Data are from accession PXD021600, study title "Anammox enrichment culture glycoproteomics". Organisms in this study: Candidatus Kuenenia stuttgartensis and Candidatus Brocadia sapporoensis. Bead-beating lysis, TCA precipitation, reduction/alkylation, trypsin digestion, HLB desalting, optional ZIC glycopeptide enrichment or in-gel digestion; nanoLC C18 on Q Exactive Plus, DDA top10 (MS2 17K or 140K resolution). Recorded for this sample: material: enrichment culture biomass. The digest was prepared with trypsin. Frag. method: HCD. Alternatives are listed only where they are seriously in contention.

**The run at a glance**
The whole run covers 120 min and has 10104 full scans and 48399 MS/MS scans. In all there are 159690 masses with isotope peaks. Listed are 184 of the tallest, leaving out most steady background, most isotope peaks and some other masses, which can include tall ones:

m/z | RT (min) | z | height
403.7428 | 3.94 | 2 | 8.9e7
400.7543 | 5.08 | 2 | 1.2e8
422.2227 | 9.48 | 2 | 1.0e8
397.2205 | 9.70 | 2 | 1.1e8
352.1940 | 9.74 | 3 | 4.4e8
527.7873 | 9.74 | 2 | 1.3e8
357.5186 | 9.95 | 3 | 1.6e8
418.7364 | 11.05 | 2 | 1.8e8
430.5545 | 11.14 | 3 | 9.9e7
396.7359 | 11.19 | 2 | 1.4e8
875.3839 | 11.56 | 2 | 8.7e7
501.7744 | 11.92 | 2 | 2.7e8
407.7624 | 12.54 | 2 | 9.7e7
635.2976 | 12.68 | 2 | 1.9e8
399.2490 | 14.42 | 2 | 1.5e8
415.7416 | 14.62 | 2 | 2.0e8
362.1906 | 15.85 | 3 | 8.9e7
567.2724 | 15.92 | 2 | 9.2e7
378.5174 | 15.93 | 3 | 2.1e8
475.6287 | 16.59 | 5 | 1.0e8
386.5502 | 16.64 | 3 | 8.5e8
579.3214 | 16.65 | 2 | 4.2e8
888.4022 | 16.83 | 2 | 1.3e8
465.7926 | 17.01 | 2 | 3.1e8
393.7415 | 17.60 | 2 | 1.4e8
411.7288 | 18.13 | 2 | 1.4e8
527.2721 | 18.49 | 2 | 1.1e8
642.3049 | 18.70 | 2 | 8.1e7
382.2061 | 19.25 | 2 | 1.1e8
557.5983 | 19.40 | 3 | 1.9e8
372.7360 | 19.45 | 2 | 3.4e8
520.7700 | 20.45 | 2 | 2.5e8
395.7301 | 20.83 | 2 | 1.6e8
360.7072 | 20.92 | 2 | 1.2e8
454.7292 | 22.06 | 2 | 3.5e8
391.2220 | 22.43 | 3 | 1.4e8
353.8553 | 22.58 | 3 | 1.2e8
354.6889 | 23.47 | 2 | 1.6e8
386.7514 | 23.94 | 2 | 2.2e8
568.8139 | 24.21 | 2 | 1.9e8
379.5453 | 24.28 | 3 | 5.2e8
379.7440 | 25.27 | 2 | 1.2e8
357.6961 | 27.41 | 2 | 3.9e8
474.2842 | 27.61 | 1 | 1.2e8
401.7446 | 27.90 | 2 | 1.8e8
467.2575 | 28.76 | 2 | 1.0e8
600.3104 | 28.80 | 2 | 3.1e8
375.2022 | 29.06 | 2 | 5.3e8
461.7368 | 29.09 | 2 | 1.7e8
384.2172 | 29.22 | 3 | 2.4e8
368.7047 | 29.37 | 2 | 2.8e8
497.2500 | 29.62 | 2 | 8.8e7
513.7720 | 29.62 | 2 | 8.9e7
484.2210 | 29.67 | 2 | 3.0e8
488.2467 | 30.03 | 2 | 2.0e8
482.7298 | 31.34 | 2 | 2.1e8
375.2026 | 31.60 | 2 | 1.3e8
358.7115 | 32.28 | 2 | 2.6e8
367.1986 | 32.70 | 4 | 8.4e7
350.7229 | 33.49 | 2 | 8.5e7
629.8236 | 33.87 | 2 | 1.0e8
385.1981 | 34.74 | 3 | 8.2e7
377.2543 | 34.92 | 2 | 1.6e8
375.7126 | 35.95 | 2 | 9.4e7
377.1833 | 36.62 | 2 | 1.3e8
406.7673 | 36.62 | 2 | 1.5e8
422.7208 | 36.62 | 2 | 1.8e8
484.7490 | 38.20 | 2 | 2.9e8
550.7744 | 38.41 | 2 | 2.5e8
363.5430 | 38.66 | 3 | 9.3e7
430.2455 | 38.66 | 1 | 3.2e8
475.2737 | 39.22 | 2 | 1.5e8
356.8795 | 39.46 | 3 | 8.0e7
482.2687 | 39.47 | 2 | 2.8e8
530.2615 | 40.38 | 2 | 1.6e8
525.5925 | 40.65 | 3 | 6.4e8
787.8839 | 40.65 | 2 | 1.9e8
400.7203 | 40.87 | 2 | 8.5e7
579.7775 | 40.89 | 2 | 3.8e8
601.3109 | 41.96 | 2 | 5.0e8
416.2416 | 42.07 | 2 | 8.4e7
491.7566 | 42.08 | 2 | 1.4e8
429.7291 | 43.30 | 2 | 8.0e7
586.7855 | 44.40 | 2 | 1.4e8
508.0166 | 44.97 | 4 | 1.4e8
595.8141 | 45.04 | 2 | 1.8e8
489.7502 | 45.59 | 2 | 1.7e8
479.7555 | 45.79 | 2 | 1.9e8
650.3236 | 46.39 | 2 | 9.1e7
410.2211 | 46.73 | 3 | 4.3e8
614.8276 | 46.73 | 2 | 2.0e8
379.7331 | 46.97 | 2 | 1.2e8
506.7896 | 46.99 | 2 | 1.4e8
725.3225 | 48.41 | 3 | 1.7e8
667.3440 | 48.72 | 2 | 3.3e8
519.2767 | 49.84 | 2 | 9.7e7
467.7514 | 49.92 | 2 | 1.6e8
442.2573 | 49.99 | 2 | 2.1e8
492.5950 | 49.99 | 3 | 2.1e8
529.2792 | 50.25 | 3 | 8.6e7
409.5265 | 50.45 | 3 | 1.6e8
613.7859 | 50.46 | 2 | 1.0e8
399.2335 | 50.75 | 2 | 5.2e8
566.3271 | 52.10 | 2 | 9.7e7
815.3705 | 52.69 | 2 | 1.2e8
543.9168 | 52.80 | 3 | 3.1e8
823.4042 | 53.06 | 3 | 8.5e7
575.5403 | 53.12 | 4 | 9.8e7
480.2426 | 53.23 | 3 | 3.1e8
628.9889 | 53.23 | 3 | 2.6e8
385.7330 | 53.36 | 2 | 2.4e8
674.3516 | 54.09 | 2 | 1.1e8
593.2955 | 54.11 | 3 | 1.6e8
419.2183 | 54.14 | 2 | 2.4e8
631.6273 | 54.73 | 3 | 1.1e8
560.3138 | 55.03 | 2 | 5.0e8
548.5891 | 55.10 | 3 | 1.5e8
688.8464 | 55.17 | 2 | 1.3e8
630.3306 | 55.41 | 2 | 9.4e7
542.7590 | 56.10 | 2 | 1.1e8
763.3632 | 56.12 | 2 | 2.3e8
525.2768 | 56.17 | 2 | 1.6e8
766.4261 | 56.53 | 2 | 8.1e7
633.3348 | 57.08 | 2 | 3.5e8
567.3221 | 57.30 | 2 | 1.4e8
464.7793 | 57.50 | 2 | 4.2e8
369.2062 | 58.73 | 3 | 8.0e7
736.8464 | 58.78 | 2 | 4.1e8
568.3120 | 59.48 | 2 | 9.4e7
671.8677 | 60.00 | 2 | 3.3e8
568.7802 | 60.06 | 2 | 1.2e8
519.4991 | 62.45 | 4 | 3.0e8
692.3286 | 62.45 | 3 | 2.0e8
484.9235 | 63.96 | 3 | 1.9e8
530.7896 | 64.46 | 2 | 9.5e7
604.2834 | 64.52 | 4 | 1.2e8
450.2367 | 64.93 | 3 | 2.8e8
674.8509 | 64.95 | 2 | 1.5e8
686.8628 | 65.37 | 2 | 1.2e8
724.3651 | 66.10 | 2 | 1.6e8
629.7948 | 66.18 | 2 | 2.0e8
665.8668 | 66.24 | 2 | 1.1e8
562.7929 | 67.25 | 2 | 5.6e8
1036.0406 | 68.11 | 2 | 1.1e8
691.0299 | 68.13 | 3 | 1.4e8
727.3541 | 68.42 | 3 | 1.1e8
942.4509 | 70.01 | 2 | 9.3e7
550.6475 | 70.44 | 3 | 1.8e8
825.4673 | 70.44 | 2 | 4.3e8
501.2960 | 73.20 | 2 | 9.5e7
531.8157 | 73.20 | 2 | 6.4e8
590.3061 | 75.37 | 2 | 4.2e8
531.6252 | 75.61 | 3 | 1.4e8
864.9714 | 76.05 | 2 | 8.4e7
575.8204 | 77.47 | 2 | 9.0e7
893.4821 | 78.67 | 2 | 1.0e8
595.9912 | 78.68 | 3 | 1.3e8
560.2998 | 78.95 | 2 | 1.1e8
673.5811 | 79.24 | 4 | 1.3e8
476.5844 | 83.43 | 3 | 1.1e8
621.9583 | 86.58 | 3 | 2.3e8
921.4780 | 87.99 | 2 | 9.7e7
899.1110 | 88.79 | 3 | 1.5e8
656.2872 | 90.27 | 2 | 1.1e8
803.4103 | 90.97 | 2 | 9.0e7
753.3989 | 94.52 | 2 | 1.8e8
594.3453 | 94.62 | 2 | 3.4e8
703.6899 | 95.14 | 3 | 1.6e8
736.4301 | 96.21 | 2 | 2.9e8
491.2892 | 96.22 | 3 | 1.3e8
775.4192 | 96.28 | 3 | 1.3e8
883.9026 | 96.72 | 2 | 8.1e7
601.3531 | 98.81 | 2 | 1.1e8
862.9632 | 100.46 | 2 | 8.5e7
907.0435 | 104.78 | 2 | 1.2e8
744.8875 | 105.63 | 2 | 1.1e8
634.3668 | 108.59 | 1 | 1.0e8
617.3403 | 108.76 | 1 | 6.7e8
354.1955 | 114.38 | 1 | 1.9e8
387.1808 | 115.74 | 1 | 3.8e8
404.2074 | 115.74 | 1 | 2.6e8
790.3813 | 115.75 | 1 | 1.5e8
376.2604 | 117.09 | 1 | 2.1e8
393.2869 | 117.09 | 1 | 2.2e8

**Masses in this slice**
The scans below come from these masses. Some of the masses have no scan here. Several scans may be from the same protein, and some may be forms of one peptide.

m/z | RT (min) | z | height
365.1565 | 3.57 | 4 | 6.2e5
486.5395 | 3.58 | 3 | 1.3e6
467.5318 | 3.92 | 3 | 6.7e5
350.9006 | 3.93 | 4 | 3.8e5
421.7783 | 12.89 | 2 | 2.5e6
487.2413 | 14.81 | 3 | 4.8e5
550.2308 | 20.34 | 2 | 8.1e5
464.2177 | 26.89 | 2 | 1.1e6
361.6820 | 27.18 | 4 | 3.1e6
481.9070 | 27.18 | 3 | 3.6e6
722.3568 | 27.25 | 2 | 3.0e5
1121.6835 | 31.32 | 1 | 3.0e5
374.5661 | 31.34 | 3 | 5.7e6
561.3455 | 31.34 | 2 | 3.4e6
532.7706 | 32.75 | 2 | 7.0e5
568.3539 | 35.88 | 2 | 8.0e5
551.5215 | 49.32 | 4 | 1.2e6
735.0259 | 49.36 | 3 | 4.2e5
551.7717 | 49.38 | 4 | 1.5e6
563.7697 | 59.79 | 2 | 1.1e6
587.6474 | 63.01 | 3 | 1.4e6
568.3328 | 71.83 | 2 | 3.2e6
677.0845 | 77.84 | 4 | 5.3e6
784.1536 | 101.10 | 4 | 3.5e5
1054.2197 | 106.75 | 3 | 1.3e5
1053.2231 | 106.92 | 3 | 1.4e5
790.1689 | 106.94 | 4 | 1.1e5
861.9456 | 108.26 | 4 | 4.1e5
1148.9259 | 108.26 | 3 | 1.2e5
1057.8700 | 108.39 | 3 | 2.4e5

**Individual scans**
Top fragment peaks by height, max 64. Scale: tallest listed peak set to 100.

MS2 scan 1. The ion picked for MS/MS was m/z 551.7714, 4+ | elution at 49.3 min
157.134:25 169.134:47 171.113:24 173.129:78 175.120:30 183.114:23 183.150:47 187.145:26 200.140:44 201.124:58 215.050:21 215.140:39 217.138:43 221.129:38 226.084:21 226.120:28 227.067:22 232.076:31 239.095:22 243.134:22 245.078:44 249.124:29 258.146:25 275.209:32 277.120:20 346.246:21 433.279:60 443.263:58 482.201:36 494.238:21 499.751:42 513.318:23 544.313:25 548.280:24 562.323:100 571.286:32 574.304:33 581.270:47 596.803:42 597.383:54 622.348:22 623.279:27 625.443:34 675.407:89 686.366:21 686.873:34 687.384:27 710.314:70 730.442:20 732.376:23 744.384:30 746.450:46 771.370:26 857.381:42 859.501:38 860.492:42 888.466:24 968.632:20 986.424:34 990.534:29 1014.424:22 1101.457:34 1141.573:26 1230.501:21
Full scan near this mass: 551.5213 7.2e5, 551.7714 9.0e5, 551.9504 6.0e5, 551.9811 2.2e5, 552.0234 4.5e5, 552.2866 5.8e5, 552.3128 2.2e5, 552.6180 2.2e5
Peak annotations: y2 +KK at 275.209; y3 +A at 346.246; y4 +S at 433.279; y5 +E at 562.323; y6 +L at 675.407; y7 +A at 746.450; y8 +N at 860.492; b2 +IS at 201.124; b3 +G at 258.146; y5-18 at 544.313; b2-18 at 183.114; a2 at 173.129
Best hit: ISGAEHVEFEDENALESAKK as its M+1 isotope
Confidence: strong
Not ruled out: nothing close

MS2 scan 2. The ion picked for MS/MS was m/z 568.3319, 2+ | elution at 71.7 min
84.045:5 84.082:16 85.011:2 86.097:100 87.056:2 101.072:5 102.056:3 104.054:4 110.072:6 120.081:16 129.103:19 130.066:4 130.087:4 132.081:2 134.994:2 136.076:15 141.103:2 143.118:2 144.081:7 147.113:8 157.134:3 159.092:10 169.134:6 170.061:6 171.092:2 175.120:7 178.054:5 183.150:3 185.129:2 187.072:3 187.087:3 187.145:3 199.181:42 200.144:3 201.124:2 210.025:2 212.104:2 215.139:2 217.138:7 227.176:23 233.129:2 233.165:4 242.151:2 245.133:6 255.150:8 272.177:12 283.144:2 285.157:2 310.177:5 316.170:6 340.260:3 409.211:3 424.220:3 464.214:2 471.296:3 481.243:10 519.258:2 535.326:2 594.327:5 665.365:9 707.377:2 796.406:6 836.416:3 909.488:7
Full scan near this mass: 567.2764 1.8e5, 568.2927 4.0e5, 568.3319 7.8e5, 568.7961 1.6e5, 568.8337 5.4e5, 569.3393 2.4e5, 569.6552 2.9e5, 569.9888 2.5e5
Peak annotations: y1 +K at 147.113; y2 +Y at 310.177; y3 +N at 424.220; y4 +G at 481.243; y5 +I at 594.327; y6 +A at 665.365; y7 +M at 796.406; y8 +L at 909.488; b2 +II at 227.176; b3 +L at 340.260; y1-18 at 129.103; y1-17 at 130.087; y4-17 at 464.214; a2 at 199.181; internal AI-28 at 157.134; internal AI at 185.129; internal LM-28 at 217.138; internal AIG at 242.151; internal LM at 245.133; internal IGN at 285.157; internal LMA at 316.170; imm. K-17 at 84.082; imm. L/I at 86.097; imm. N at 87.056; imm. M at 104.054; imm. Y at 136.076
Best hit: IILMAIGNYK
Confidence: very strong
Not ruled out: nothing close

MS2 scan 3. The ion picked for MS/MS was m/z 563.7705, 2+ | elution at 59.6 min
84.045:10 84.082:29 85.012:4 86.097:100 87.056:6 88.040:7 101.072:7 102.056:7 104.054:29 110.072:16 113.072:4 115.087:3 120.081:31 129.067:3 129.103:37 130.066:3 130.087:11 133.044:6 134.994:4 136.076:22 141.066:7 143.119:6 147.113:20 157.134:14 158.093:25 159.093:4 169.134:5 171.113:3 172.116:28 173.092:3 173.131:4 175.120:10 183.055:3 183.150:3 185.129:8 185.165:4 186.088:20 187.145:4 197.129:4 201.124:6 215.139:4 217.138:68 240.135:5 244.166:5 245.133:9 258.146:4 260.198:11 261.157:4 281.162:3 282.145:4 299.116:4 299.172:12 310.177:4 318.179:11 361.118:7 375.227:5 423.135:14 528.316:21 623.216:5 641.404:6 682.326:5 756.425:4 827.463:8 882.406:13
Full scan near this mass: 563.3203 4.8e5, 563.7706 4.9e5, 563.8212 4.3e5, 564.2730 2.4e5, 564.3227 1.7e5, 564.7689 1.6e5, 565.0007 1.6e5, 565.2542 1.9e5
Peak annotations: y1 +K at 147.113; y2 +I at 260.198; y3 +D at 375.227; y5 +C[+57.0215]F at 682.326; y7 +AE at 882.406; b2 +MI at 245.133; y1-18 at 129.103; y1-17 at 130.087; a2 at 217.138; internal AEC[+57.0215] at 361.118; internal C[+57.0215]FD at 423.135; imm. E-18 at 84.045; imm. K-17 at 84.082; imm. L/I at 86.097; imm. D at 88.040; imm. E at 102.056; imm. M at 104.054; imm. F at 120.081; imm. C(cam) at 133.044
Best hit: MIAEC[+57.0215]FDIK
Confidence: very strong
Not ruled out: nothing close
Further peaks fit a co-eluting peptide: NALADLPLGGGK (2+, m/z 563.32): b2 at 186.088; y3 at 261.157; b3 at 299.172; y4 at 318.179; y6 at 528.316; y7 at 641.404; y8 at 756.425; y9 at 827.463

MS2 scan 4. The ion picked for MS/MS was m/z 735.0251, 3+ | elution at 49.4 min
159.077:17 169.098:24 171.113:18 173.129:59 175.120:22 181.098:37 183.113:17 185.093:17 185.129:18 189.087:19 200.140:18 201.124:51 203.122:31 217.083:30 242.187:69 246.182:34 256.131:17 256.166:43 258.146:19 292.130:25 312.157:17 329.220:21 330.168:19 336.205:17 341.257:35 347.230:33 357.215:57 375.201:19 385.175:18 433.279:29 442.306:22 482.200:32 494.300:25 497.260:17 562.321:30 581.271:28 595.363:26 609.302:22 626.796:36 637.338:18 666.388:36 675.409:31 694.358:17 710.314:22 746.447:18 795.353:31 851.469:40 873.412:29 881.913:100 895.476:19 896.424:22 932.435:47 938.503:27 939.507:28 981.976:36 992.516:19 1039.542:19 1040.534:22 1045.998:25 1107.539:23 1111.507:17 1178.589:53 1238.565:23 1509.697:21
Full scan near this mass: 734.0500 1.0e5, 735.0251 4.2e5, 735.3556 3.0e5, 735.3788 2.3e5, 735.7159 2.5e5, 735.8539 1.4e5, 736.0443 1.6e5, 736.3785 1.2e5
Peak annotations: y4 at 433.279; y5 +E at 562.321; y6 +L at 675.409; y7 +A at 746.447; y13 at 1509.697; y15(2+) +HV at 873.412; b2 +IS at 201.124; b3 +G at 258.146; b7 at 694.358; y3-17 at 329.220; b2-18 at 183.113; a2 at 173.129
Best hit: ISGAEHVEFEDENALESAKK
Confidence: strong
Not ruled out: nothing close

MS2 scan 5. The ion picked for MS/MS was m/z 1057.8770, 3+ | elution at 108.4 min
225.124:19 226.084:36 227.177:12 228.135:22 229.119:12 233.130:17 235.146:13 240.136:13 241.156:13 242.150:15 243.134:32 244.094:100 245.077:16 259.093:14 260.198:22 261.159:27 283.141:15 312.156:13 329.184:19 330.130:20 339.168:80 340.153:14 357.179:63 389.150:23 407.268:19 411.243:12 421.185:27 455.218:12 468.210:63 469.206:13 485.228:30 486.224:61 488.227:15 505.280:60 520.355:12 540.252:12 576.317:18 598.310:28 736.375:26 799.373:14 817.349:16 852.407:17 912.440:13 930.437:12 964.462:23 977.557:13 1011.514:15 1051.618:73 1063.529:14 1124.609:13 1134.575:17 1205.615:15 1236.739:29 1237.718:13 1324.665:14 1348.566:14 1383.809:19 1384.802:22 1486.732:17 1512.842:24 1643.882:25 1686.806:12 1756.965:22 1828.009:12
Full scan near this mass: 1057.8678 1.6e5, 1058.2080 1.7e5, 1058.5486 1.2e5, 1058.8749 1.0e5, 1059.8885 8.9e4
Peak annotations: y2 +LK at 260.198; y3 +F at 407.268; y4 +L at 520.355; y9 at 1051.618; y11 +GK at 1236.739; y12 +F at 1383.809; y13 +E at 1512.842; y14 +M at 1643.882; y15 +L at 1756.965; y16 +A at 1828.009; b2 +EI at 243.134; b3 +N at 357.179; b4 +E at 486.224; b7 +IAE at 799.373; b2-18 at 225.124; b3-18 at 339.168; b3-17 at 340.153; b4-18 at 468.210; a3 at 329.184; internal NE-18 at 226.084; internal LL at 227.177; internal IN at 228.135; internal EV at 229.119; internal NE at 244.094; internal EE at 259.093; internal LF at 261.159; internal AEE at 330.130; internal GEMA at 389.150; y12 13C at 1384.802
Best hit: EINEIAEEVGEMALMEFGKPYGTLLFLK
Confidence: very strong
Not ruled out: nothing close

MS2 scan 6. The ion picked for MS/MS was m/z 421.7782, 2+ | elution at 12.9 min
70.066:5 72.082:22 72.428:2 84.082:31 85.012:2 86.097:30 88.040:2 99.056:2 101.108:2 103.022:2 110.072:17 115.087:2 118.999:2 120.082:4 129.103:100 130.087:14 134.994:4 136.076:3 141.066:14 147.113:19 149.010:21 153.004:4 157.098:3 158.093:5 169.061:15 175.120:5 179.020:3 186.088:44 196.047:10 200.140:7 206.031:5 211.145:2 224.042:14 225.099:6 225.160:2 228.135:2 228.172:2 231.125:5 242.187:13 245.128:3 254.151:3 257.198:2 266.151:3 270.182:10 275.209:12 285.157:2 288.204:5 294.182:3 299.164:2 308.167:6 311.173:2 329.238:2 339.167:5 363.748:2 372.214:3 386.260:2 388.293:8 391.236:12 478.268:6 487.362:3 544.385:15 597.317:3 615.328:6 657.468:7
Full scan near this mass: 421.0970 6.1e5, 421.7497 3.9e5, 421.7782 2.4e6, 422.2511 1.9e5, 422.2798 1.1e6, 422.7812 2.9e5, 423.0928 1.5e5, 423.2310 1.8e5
Peak annotations: y1 +K at 147.113; y2 +K at 275.209; y3 +L at 388.293; y4 +V at 487.362; y5 +G at 544.385; y6 +L at 657.468; y6(2+) at 329.238; y7(2+) +N at 386.260; b2 +AN at 186.088; y1-18 at 129.103; y1-17 at 130.087; y2-18 at 257.198; b2-17 at 169.061; b4-17 at 339.167; a2 at 158.093; internal LGV at 270.182; internal NLG at 285.157; imm. V at 72.082; imm. K-17 at 84.082; imm. L/I at 86.097; imm. K at 101.108
Best hit: ANLGVLKK
Confidence: very strong
Not ruled out: nothing close

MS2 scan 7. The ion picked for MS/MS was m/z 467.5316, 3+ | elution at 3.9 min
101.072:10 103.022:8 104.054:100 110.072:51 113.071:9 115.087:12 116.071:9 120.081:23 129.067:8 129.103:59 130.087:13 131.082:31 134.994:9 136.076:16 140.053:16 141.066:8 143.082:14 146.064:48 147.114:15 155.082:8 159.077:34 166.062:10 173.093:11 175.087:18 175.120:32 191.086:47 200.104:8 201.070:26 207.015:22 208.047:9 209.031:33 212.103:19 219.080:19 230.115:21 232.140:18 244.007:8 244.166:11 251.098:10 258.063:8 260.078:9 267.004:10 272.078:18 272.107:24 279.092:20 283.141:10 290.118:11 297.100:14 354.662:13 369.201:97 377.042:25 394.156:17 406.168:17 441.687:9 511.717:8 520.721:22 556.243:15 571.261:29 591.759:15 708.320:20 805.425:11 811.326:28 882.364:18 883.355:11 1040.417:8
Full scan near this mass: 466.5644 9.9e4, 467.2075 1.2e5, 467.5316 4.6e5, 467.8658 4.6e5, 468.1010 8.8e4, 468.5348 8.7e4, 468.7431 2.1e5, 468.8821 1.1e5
Peak annotations: y1 +R at 175.120; y2 +G at 232.140; y3 +H at 369.201; y5 +SD at 571.261; y6 +H at 708.320; y6(2+) at 354.662; y7 +C at 811.326; y7(2+) at 406.168; y8 +A at 882.364; y8(2+) at 441.687; y10(2+) +GT at 520.721; y11(2+) +A at 556.243; y12(2+) +A at 591.759; b2 +MS at 219.080; b3 +A at 290.118; y10-18(2+) at 511.717; b2-18 at 201.070; b3-18 at 272.107; a2 at 191.086; internal AG-28 at 101.072; internal AA-28 at 115.087; internal AG at 129.067; internal SA-28 at 131.082; internal SA-18 at 141.066; internal AA at 143.082; internal TA-18 at 155.082; internal SA at 159.077; internal TA at 173.093; internal AAG at 200.104; internal SAA-18 at 212.103; internal SAA at 230.115; imm. M at 104.054; imm. H at 110.072
Best hit: MSAAGTACHSDHGR
Confidence: very strong
Not ruled out: nothing close

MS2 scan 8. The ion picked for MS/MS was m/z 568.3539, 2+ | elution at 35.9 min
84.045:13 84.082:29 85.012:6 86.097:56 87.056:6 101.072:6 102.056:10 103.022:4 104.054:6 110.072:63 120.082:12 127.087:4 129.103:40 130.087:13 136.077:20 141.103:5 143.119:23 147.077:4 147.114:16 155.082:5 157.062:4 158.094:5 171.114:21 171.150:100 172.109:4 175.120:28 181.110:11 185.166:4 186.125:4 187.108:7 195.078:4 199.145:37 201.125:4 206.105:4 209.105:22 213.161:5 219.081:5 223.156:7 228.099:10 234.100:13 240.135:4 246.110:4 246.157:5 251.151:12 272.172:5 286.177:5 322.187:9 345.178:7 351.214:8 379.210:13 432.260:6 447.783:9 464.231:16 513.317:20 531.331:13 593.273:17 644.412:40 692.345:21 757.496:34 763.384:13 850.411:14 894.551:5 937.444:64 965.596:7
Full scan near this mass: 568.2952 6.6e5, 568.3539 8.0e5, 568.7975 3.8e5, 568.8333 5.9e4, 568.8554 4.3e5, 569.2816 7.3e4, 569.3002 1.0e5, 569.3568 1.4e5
Peak annotations: -
Best hit: no peptide assigned

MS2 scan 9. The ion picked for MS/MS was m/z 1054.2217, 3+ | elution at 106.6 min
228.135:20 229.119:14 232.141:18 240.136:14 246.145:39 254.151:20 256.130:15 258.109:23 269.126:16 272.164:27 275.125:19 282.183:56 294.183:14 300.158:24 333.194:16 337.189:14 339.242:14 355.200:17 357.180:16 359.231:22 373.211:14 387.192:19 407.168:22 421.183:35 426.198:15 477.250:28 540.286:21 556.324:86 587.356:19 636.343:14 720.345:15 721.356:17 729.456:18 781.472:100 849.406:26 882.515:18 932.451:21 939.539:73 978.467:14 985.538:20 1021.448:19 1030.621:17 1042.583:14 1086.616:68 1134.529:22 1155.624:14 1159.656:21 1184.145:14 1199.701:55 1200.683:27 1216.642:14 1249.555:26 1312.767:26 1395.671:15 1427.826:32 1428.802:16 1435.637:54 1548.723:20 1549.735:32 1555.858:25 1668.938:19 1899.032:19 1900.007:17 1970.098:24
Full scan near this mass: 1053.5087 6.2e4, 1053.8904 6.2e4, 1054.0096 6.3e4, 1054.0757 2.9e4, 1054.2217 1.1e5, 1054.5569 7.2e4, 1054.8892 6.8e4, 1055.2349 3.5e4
Peak annotations: y2 +GR at 232.141; y5 +PVQ at 556.324; y7 +PK at 781.472; y8 +T at 882.515; y9 +G at 939.539; y10 +F at 1086.616; y11 +L at 1199.701; y12 +I at 1312.767; y13 +D at 1427.826; y14 +Q at 1555.858; y15 +L at 1668.938; y17 +TE at 1899.032; y18 +A at 1970.098; y18(2+) at 985.538; b3-18 at 282.183; internal SLA-18 at 254.151; internal GTP at 256.130; internal SLA at 272.164; internal LAD at 300.158; internal LQD at 357.180
Best hit: VSLADGWGGSM[+15.9949]IATELQDILFGTPKPVQGR as its M+1 isotope
Confidence: weak
Not ruled out: VSLADGW[+15.9949]GGSMIATELQDILFGTPKPVQGR as its M+1 isotope [very weak]

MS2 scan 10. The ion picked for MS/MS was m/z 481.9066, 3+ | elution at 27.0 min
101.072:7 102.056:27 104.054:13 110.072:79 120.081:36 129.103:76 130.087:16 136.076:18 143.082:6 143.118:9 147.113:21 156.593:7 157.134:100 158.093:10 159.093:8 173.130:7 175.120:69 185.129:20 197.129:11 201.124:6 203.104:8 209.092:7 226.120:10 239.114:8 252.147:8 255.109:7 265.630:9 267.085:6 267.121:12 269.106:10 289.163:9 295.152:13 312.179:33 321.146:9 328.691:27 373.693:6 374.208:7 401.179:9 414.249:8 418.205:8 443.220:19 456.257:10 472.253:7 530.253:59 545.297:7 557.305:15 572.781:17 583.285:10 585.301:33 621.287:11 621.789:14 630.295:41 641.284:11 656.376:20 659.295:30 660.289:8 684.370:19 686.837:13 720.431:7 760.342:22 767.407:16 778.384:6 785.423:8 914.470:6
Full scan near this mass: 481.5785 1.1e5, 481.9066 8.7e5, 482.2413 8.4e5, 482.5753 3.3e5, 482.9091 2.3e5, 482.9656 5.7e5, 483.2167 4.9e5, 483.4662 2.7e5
Peak annotations: y1 +R at 175.120; y2 +H at 312.179; y2(2+) at 156.593; y3 +M at 443.220; y4 +S at 530.253; y4(2+) at 265.630; y5 +E at 659.295; y6 +T at 760.342; y9(2+) +REV at 572.781; y10(2+) +D at 630.295; y11(2+) +I at 686.837; b2 +AI at 185.129; b4 +DR at 456.257; b5 +E at 585.301; b6 +V at 684.370; b7 +T at 785.423; y1-17 at 158.093; y2-17 at 295.152; y5-18 at 641.284; y5-18(2+) at 321.146; y10-18(2+) at 621.287; b7-18 at 767.407; a2 at 157.134; a5 at 557.305; a6 at 656.376; internal VT-28 at 173.130; internal VT at 201.124; internal MH at 269.106; internal DRE at 401.179; imm. E at 102.056; imm. M at 104.054; imm. H at 110.072; y10-18(2+) 13C at 621.789
Best hit: AIDREVTESMHR
Confidence: very strong
Not ruled out: nothing close

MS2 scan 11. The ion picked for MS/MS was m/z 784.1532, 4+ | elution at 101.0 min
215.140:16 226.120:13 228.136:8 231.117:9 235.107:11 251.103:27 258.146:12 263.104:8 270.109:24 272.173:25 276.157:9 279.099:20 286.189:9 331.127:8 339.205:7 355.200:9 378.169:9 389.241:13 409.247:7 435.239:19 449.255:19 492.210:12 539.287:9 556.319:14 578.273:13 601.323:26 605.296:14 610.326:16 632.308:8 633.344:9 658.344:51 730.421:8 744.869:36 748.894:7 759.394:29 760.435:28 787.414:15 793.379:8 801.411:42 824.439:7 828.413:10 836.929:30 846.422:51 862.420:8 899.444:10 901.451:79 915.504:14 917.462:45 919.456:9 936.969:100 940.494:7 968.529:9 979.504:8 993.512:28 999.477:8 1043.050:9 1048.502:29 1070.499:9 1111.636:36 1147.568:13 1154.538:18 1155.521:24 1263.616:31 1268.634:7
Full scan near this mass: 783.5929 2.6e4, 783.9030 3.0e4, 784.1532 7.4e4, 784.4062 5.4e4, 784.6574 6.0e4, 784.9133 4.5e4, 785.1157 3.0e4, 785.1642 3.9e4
Peak annotations: y2 +EK at 276.157; y3 +I at 389.241; y5 +PD at 601.323; y6 +G at 658.344; y7 +T at 759.394; y8 +S at 846.422; y9 +A at 917.462; y10 +M at 1048.502; y11 +V at 1147.568; b2 +DY at 279.099; b3 +V at 378.169; b4 +N at 492.210; b5 +I at 605.296; b8 +VVH at 940.494; b11 +GHE at 1263.616; b11(2+) at 632.308; b13(2+) +PQ at 744.869; b14(2+) +L at 801.411; b15(2+) +A at 836.929; b16(2+) +E at 901.451; b17(2+) +A at 936.969; b18(2+) +I at 993.512; b19(2+) +V at 1043.050; y2-18 at 258.146; y8-18 at 828.413; y9-18 at 899.444; b9-18 at 979.504; a2 at 251.103; internal PQ at 226.120; internal NI at 228.136; internal VM at 231.117; internal GPD at 270.109; internal PQL at 339.205; internal PQLAE at 539.287; internal PQLAEA at 610.326
Best hit: DYVNIVVHGHEPQLAEAIVMASTGPDIEK as its M+1 isotope
Confidence: very strong
Not ruled out: nothing close

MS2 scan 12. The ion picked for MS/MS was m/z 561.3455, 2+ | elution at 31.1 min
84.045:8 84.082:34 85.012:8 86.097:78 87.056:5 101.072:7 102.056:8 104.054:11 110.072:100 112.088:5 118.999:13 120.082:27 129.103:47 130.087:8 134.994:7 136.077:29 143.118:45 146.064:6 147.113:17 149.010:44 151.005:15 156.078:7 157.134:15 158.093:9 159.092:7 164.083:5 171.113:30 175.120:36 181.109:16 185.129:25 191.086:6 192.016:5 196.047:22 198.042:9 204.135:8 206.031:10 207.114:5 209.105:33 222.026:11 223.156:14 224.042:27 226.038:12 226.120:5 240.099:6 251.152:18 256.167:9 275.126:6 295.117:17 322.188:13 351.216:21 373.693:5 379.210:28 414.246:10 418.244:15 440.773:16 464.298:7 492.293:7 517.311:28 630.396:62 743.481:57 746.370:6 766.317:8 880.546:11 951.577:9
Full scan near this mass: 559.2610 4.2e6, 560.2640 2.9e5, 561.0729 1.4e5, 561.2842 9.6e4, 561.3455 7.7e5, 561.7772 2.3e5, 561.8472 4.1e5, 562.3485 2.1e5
Peak annotations: y1 +R at 175.120; y4 +ATA at 418.244; y5 +V at 517.311; y6 +L at 630.396; y7 +L at 743.481; y8 +H at 880.546; y8(2+) at 440.773; y9 +A at 951.577; b2 +AV at 171.113; b4 +AH at 379.210; b5 +L at 492.293; y1-17 at 158.093; a2 at 143.118; a4 at 351.216; a5 at 464.298; internal AH-28 at 181.109; internal AH at 209.105; internal HL-28 at 223.156; internal HL at 251.152; internal AHL at 322.188; imm. L/I at 86.097; imm. H at 110.072; imm. R-17 at 112.088
Best hit: AVAHLLVATAR
Confidence: very strong
Not ruled out: nothing close

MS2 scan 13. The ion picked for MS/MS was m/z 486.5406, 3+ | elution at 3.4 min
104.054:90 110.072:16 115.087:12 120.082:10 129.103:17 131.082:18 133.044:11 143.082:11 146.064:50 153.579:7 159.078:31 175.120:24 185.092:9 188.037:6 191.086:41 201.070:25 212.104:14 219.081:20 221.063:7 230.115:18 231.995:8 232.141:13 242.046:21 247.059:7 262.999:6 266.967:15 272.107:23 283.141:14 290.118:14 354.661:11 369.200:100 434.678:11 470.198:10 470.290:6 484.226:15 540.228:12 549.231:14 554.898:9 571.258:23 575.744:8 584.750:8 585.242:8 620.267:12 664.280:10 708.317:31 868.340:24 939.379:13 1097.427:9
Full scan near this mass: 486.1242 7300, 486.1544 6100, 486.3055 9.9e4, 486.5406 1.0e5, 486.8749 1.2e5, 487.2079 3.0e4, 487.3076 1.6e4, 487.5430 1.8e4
Against scan 7, the neutral mass is about 57.03 Da heavier. Recurring here: scan 7's b2, b3, y1, y2, y3, y5, y6 and y6(2+). Shifted by that mass, divided by the ion's charge: that scan's y7 to 868.340, y7(2+) to 434.678, y8 to 939.379, y8(2+) to 470.198, y10(2+) to 549.231.
Peak annotations: y1 +R at 175.120; y2 +G at 232.141; y3 +H at 369.200; y4 +D at 484.226; y5 +S at 571.258; y6 +H at 708.317; y6(2+) at 354.661; y7 +C[+57.0215] at 868.340; y7(2+) at 434.678; y8 +A at 939.379; y8(2+) at 470.198; y10(2+) +GT at 549.231; y11(2+) +A at 584.750; y12(2+) +A at 620.267; b2 +MS at 219.081; b3 +A at 290.118; y10-18(2+) at 540.228; y11-18(2+) at 575.744; b2-18 at 201.070; b3-18 at 272.107; a2 at 191.086; internal AA-28 at 115.087; internal SA-28 at 131.082; internal AA at 143.082; internal SA at 159.078; internal SAA-18 at 212.104; internal SAA at 230.115; imm. M at 104.054; imm. H at 110.072; imm. C(cam) at 133.044
Best hit: MSAAGTAC[+57.0215]HSDHGR
Confidence: very strong
Not ruled out: nothing close

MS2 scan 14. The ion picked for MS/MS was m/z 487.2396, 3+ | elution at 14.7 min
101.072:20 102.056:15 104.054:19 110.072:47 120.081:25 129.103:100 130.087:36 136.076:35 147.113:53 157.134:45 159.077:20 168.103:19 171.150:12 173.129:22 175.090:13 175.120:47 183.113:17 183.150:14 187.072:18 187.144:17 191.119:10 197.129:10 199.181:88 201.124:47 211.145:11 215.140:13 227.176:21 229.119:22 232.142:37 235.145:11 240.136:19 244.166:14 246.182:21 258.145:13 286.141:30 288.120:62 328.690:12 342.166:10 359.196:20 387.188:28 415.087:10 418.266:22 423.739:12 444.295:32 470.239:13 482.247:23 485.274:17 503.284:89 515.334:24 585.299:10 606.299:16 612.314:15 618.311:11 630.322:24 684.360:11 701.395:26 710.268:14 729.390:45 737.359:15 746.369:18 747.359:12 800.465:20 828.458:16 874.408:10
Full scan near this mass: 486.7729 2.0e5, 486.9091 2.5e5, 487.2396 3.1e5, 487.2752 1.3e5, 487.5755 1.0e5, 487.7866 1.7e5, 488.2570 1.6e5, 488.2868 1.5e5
Against scan 10, the neutral mass is about 16.00 Da heavier. Recurring here: scan 10's b5, b6 and y1.
Peak annotations: y1 +R at 175.120; b5 at 585.299; b6 +V at 684.360; y4-64 at 482.247; a2 at 157.134; imm. E at 102.056; imm. M at 104.054; imm. H at 110.072
Best hit: AIDREVTESM[+15.9949]HR
Confidence: strong
Not ruled out: nothing close

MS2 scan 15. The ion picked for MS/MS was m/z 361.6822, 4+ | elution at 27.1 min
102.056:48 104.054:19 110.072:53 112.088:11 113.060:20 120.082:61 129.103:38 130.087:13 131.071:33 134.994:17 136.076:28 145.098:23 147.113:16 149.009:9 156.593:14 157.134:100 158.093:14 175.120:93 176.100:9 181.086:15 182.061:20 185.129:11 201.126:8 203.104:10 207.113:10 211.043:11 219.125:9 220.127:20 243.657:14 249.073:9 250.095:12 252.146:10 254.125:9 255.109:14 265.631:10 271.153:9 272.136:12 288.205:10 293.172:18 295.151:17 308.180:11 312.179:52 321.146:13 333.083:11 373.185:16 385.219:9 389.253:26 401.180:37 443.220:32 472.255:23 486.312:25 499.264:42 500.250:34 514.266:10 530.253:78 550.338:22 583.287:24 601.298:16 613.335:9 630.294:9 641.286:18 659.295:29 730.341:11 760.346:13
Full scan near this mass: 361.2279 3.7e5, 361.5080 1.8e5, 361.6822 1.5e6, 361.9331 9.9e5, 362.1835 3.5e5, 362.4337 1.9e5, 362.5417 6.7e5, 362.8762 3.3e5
Same neutral mass as scan 10, in a different charge state and at about the same time. Recurring here: that scan's y2, y2(2+), y3, y4, y4(2+), y5, y6 and y10(2+).
Peak annotations: y1 +R at 175.120; y2 +H at 312.179; y2(2+) at 156.593; y3 +M at 443.220; y4 +S at 530.253; y4(2+) at 265.631; y5 +E at 659.295; y6 +T at 760.346; y10(2+) at 630.294; b2 +AI at 185.129; y1-17 at 158.093; y2-17 at 295.151; y5-18 at 641.286; y5-18(2+) at 321.146; a2 at 157.134; internal IDR at 385.219; internal DRE at 401.180; internal DREV at 500.250; internal IDRE at 514.266; imm. E at 102.056; imm. M at 104.054; imm. H at 110.072; imm. R-17 at 112.088
Best hit: AIDREVTESMHR
Confidence: very strong
Not ruled out: nothing close

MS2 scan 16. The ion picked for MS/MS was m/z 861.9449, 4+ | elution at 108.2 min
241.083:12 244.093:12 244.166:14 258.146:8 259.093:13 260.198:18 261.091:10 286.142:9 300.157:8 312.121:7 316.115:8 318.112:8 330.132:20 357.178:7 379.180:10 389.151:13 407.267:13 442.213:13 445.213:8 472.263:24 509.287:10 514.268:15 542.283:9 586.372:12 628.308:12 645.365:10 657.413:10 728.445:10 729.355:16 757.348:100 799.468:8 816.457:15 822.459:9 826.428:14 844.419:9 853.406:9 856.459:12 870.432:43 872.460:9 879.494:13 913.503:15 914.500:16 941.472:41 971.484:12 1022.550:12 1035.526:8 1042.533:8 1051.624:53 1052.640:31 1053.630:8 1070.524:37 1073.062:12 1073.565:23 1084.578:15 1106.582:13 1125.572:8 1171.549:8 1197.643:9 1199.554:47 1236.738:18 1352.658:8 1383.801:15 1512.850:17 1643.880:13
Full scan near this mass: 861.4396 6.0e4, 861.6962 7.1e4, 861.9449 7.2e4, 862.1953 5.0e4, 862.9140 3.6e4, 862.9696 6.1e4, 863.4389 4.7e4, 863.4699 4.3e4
Peak annotations: y2 +LK at 260.198; y3 +F at 407.267; y9 at 1051.624; y11 +GK at 1236.738; y12 +F at 1383.801; y13 +E at 1512.850; y14 +M at 1643.880; y14(2+) at 822.459; y16(2+) +AL at 914.500; y19(2+) +GEM at 1073.062; b4 at 514.268; b5 +N at 628.308; b6 +E at 757.348; b6(2+) at 379.180; b7 +I at 870.432; b8 +A at 941.472; b9 +E at 1070.524; b10 +E at 1199.554; b7-17 at 853.406; a6 at 729.355; internal EE-18 at 241.083; internal NE at 244.093; internal EE at 259.093; internal EM at 261.091; internal EVG at 286.142; internal AEE-18 at 312.121; internal GEM at 318.112; internal AEE at 330.132; internal EIN at 357.178; internal GEMA at 389.151; internal EMAL at 445.213; internal PYGTLL at 645.365; y19(2+) 13C at 1073.565
Best hit: DREINEIAEEVGEMALMEFGKPYGTLLFLK as its M+2 isotope
Confidence: very strong
Not ruled out: nothing close

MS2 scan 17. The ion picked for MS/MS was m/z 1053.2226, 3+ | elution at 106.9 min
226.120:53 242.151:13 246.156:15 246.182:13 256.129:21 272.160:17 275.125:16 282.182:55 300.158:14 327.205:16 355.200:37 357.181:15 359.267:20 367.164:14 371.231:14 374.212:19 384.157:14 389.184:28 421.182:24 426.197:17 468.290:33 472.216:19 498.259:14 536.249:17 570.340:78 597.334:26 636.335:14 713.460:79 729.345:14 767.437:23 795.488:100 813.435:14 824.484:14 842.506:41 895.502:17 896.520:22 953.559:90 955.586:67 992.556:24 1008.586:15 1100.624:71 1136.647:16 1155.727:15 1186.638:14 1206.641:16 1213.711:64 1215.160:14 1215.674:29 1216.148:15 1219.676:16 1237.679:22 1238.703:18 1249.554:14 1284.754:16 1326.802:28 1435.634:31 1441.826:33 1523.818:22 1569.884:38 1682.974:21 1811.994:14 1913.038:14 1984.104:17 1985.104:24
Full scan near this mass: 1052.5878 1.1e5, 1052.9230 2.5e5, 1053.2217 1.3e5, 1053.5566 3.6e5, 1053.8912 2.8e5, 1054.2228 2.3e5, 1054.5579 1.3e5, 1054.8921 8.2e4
Peak annotations: y2 +GR[+14.0157] at 246.156; y3 +Q at 374.212; y5 +PV at 570.340; y7 +PK at 795.488; y8 +T at 896.520; y9 +G at 953.559; y10 +F at 1100.624; y11 +L at 1213.711; y12 +I at 1326.802; y13 +D at 1441.826; y14 +Q at 1569.884; y15 +L at 1682.974; y16 +E at 1811.994; y17 +T at 1913.038; y18 +A at 1984.104; y18(2+) at 992.556; y22(2+) at 1186.638; y23(2+) +G at 1215.160; b4 at 371.231; b7 +DGW at 729.345; y23-17(2+) at 1206.641; b3-18 at 282.182; internal LQ at 242.151; internal GTP at 256.129; internal SLA at 272.160; internal LAD at 300.158; internal TPK at 327.205; internal LQD at 357.181; y18 13C at 1985.104
Best hit: VSLADGWGGSMIATELQDILFGTPKPVQGR[+14.0157]
Confidence: strong
Not ruled out: nothing close

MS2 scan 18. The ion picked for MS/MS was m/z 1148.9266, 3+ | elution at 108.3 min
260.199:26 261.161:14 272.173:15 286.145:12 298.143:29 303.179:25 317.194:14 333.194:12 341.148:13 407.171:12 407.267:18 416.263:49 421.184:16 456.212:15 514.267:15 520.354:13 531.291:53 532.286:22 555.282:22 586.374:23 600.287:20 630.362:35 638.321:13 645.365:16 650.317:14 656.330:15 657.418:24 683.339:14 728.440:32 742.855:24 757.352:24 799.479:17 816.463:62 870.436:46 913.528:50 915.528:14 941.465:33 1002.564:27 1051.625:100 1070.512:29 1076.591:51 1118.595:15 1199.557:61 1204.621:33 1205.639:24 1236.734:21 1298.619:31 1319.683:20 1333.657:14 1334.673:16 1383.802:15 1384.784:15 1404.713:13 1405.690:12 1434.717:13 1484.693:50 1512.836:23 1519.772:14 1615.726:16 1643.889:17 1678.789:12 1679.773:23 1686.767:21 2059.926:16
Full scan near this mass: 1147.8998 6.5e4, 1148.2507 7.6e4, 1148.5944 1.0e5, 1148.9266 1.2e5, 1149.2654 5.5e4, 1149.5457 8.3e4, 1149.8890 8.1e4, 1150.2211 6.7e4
Peak annotations: y2 +LK at 260.199; y3 +F at 407.267; y4 +L at 520.354; y9 at 1051.625; y11 +GK at 1236.734; y12 +F at 1383.802; y13 +E at 1512.836; y14 +M at 1643.889; b4 at 514.267; b6 +NE at 757.352; b7 +I at 870.436; b8 +A at 941.465; b9 +E at 1070.512; b10 +E at 1199.557; b10(2+) at 600.287; b11 +V at 1298.619; b13 +GE at 1484.693; b13(2+) at 742.855; b14 +M at 1615.726; b15 +A at 1686.767; b18 +LME at 2059.926; y24-18(2+) at 1334.673; internal LF at 261.161; internal FGK at 333.194; internal PYGTLL at 645.365
Best hit: DREINEIAEEVGEMALMEFGKPYGTLLFLK as its M+2 isotope
Confidence: very strong
Not ruled out: nothing close

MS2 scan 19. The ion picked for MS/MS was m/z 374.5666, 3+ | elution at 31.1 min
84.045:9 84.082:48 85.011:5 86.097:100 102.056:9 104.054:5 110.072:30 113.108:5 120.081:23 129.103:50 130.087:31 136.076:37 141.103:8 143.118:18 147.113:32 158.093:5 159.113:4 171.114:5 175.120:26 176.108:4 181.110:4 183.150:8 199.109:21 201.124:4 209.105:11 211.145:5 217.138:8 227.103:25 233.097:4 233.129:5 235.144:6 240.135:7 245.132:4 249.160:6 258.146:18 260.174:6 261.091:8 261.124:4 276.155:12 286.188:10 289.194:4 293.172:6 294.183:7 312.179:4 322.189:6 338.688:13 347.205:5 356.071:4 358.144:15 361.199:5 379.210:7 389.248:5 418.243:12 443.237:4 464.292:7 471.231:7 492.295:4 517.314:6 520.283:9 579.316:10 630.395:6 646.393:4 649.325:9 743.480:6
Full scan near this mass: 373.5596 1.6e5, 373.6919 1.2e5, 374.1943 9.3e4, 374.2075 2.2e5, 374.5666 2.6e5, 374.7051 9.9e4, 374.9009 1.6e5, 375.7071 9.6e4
Same neutral mass as scan 12, at another charge and at about the same time. Shared peaks include scan 12's b2, b4, b5, y1, y4, y5, y6 and y7.
Peak annotations: y1 +R at 175.120; y3 +TA at 347.205; y4 +A at 418.243; y5 +V at 517.314; y6 +L at 630.395; y7 +L at 743.480; y8(3+) +H at 294.183; b2 +AV at 171.114; b4 +AH at 379.210; b5 +L at 492.295; y1-17 at 158.093; b4-18 at 361.199; a2 at 143.118; internal AHL at 322.189; imm. L/I at 86.097; imm. H at 110.072
Best hit: AVAHLLVATAR
Confidence: very strong
Not ruled out: nothing close

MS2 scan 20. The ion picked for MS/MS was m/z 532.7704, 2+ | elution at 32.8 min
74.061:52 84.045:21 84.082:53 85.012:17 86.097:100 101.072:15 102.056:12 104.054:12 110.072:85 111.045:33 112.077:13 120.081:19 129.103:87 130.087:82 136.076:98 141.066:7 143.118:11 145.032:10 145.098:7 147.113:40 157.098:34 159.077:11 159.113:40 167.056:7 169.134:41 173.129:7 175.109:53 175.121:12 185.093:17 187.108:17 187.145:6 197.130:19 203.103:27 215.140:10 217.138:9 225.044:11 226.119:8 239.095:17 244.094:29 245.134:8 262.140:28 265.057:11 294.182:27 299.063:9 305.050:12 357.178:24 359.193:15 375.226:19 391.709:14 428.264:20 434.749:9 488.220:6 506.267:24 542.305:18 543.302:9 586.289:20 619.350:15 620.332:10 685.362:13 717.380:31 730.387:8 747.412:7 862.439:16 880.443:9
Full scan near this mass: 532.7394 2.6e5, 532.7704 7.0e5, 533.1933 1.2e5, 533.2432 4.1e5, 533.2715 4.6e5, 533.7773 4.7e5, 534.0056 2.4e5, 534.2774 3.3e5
Peak annotations: y1 +K at 147.113; y2 +D at 262.140; y3 +L at 375.226; y4 +M at 506.267; y5 +I at 619.350; y6 +Q at 747.412; y7 +D at 862.439; b2 +TT at 203.103; y1-18 at 129.103; y1-17 at 130.087; y6-17 at 730.387; b2-18 at 185.093; a1 at 74.061; a2 at 175.109; internal DQI at 357.178; internal DQIM at 488.220; imm. Q-17 at 84.045; imm. K-17 at 84.082; imm. L/I at 86.097; imm. Q at 101.072; imm. M at 104.054
Best hit: TTDQIMLDK
Confidence: very strong
Not ruled out: nothing close

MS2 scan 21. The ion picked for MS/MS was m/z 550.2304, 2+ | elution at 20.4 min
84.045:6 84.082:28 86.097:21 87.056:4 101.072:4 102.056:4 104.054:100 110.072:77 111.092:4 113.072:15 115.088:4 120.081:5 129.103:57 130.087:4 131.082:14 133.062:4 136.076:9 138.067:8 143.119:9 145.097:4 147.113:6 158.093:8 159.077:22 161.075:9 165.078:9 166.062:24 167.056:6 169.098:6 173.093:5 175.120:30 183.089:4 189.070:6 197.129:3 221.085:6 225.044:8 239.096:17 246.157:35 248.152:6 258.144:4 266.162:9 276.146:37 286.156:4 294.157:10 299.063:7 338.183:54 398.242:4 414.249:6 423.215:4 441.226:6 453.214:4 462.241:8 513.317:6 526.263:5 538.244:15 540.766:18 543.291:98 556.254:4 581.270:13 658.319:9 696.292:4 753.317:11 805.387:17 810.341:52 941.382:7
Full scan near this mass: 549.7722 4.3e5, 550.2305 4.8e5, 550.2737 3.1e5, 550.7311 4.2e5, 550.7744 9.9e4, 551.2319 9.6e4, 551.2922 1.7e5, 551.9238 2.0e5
Peak annotations: y1 +R at 175.120; y2 +Y at 338.183; y3 +D at 453.214; y4 +Q at 581.270; y5 +D at 696.292; y6 +G at 753.317; y7 +G at 810.341; y8 +M at 941.382; b2 +TG at 159.077; y1-17 at 158.093; a2 at 131.082; imm. Q-17 at 84.045; imm. Q at 101.072; imm. M at 104.054; imm. Y at 136.076
Best hit: TGMGGDQDYR
Confidence: very strong
Not ruled out: nothing close

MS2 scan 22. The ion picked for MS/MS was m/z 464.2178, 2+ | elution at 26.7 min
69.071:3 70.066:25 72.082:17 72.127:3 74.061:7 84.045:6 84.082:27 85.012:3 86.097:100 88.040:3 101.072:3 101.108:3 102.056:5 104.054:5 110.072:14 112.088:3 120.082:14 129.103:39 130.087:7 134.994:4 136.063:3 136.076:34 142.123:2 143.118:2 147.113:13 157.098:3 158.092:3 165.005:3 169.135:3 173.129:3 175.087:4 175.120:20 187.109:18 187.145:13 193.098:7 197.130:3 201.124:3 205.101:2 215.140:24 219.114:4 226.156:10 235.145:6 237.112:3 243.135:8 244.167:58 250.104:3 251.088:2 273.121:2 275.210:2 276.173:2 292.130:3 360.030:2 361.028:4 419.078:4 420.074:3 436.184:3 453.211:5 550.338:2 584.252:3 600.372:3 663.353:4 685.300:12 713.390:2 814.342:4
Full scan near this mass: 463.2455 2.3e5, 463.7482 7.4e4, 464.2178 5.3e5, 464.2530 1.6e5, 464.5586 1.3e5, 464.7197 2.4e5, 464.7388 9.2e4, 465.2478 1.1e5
Peak annotations: y1 +R at 175.120; y3 +YD at 453.211; y4 +M at 584.252; y5 +T at 685.300; y6 +E at 814.342; b2 +IE at 243.135; y1-17 at 158.092; y2-17 at 273.121; y3-17 at 436.184; a2 at 215.140; imm. T at 74.061; imm. E-18 at 84.045; imm. L/I at 86.097; imm. D at 88.040; imm. E at 102.056; imm. M at 104.054; imm. R-17 at 112.088; imm. Y at 136.076
Best hit: IETMYDR
Confidence: very strong
Not ruled out: nothing close

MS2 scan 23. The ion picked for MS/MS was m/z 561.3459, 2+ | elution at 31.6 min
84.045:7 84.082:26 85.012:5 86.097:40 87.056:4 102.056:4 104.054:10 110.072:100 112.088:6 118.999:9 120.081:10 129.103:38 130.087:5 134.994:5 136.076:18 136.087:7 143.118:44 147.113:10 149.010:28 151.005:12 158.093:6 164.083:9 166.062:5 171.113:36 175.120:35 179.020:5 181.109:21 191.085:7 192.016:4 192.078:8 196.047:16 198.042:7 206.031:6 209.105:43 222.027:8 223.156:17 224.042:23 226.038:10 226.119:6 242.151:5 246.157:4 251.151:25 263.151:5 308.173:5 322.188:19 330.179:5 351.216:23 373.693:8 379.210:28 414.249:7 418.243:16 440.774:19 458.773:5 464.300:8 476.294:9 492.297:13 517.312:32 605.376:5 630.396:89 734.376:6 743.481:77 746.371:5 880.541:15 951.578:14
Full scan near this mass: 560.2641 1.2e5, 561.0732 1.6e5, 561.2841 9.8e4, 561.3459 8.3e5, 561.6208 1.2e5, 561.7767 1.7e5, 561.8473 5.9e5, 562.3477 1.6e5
Same neutral mass as scan 19, in a different charge state and at about the same time. Recurring here: that scan's b2, b4, b5, y1, y4, y5, y6 and y7.
Peak annotations: y1 +R at 175.120; y2 +A at 246.157; y4 +AT at 418.243; y5 +V at 517.312; y6 +L at 630.396; y7 +L at 743.481; y8 +H at 880.541; y8(2+) at 440.774; y9 +A at 951.578; y9(2+) at 476.294; b2 +AV at 171.113; b3 +A at 242.151; b4 +H at 379.210; b5 +L at 492.297; b6 +L at 605.376; y1-17 at 158.093; y3-17 at 330.179; a2 at 143.118; a4 at 351.216; a5 at 464.300; internal AH-28 at 181.109; internal AH at 209.105; internal HL-28 at 223.156; internal HL at 251.151; internal VAH at 308.173; internal AHL at 322.188; imm. L/I at 86.097; imm. H at 110.072; imm. R-17 at 112.088
Best hit: AVAHLLVATAR
Confidence: very strong
Not ruled out: nothing close

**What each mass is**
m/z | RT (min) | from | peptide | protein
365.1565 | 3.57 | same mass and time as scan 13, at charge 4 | MSAAGTAC[+57.0215]HSDHGR | acsA
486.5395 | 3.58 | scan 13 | MSAAGTAC[+57.0215]HSDHGR | acsA
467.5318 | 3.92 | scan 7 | MSAAGTACHSDHGR | acsA
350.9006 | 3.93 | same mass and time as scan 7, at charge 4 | MSAAGTACHSDHGR | acsA
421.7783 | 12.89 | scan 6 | ANLGVLKK | acsA
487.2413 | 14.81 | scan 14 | AIDREVTESM[+15.9949]HR | acsA
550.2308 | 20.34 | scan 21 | TGMGGDQDYR | acsA
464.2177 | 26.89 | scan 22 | IETMYDR | acsA
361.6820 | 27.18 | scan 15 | AIDREVTESMHR | acsA
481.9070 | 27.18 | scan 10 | AIDREVTESMHR | acsA
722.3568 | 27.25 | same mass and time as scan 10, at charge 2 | AIDREVTESMHR | acsA
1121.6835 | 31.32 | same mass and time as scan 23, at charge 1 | AVAHLLVATAR | acsA
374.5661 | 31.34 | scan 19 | AVAHLLVATAR | acsA
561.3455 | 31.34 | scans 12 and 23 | AVAHLLVATAR | acsA
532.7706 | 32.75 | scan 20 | TTDQIMLDK | acsA
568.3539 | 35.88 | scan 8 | unassigned | -
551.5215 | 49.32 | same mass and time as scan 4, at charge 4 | ISGAEHVEFEDENALESAKK | acsA
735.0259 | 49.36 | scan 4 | ISGAEHVEFEDENALESAKK | acsA
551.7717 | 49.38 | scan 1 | ISGAEHVEFEDENALESAKK as its M+1 isotope | acsA
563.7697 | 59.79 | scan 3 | MIAEC[+57.0215]FDIK | acsA
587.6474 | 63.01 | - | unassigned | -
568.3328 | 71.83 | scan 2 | IILMAIGNYK | acsA
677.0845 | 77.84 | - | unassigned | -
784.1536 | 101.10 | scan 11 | DYVNIVVHGHEPQLAEAIVMASTGPDIEK as its M+1 isotope | acsA
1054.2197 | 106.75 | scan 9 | VSLADGWGGSM[+15.9949]IATELQDILFGTPKPVQGR as its M+1 isotope (site uncertain) | acsA
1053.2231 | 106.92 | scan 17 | VSLADGWGGSMIATELQDILFGTPKPVQGR[+14.0157] | acsA
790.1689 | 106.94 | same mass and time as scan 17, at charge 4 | VSLADGWGGSMIATELQDILFGTPKPVQGR[+14.0157] | acsA
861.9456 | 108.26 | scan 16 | DREINEIAEEVGEMALMEFGKPYGTLLFLK as its M+2 isotope | acsA
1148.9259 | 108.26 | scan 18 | DREINEIAEEVGEMALMEFGKPYGTLLFLK as its M+2 isotope | acsA
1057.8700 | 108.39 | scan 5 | EINEIAEEVGEMALMEFGKPYGTLLFLK | acsA

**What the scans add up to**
- Scans 1, 2, 3, 4, 5, 6, 7, 9, 10, 11, 12, 13, 14, 15, 16, 17, 18, 19, 20, 21, 22 and 23: 14 peptides of Carbon monoxide dehydrogenase (acsA, Q1PYY8, Kuenenia stuttgartiensis). These scans cover residues 7-15, 21-27, 81-105, 121-129, 132-161, 180-201, 210-276 and 356-385 of its 653 residues.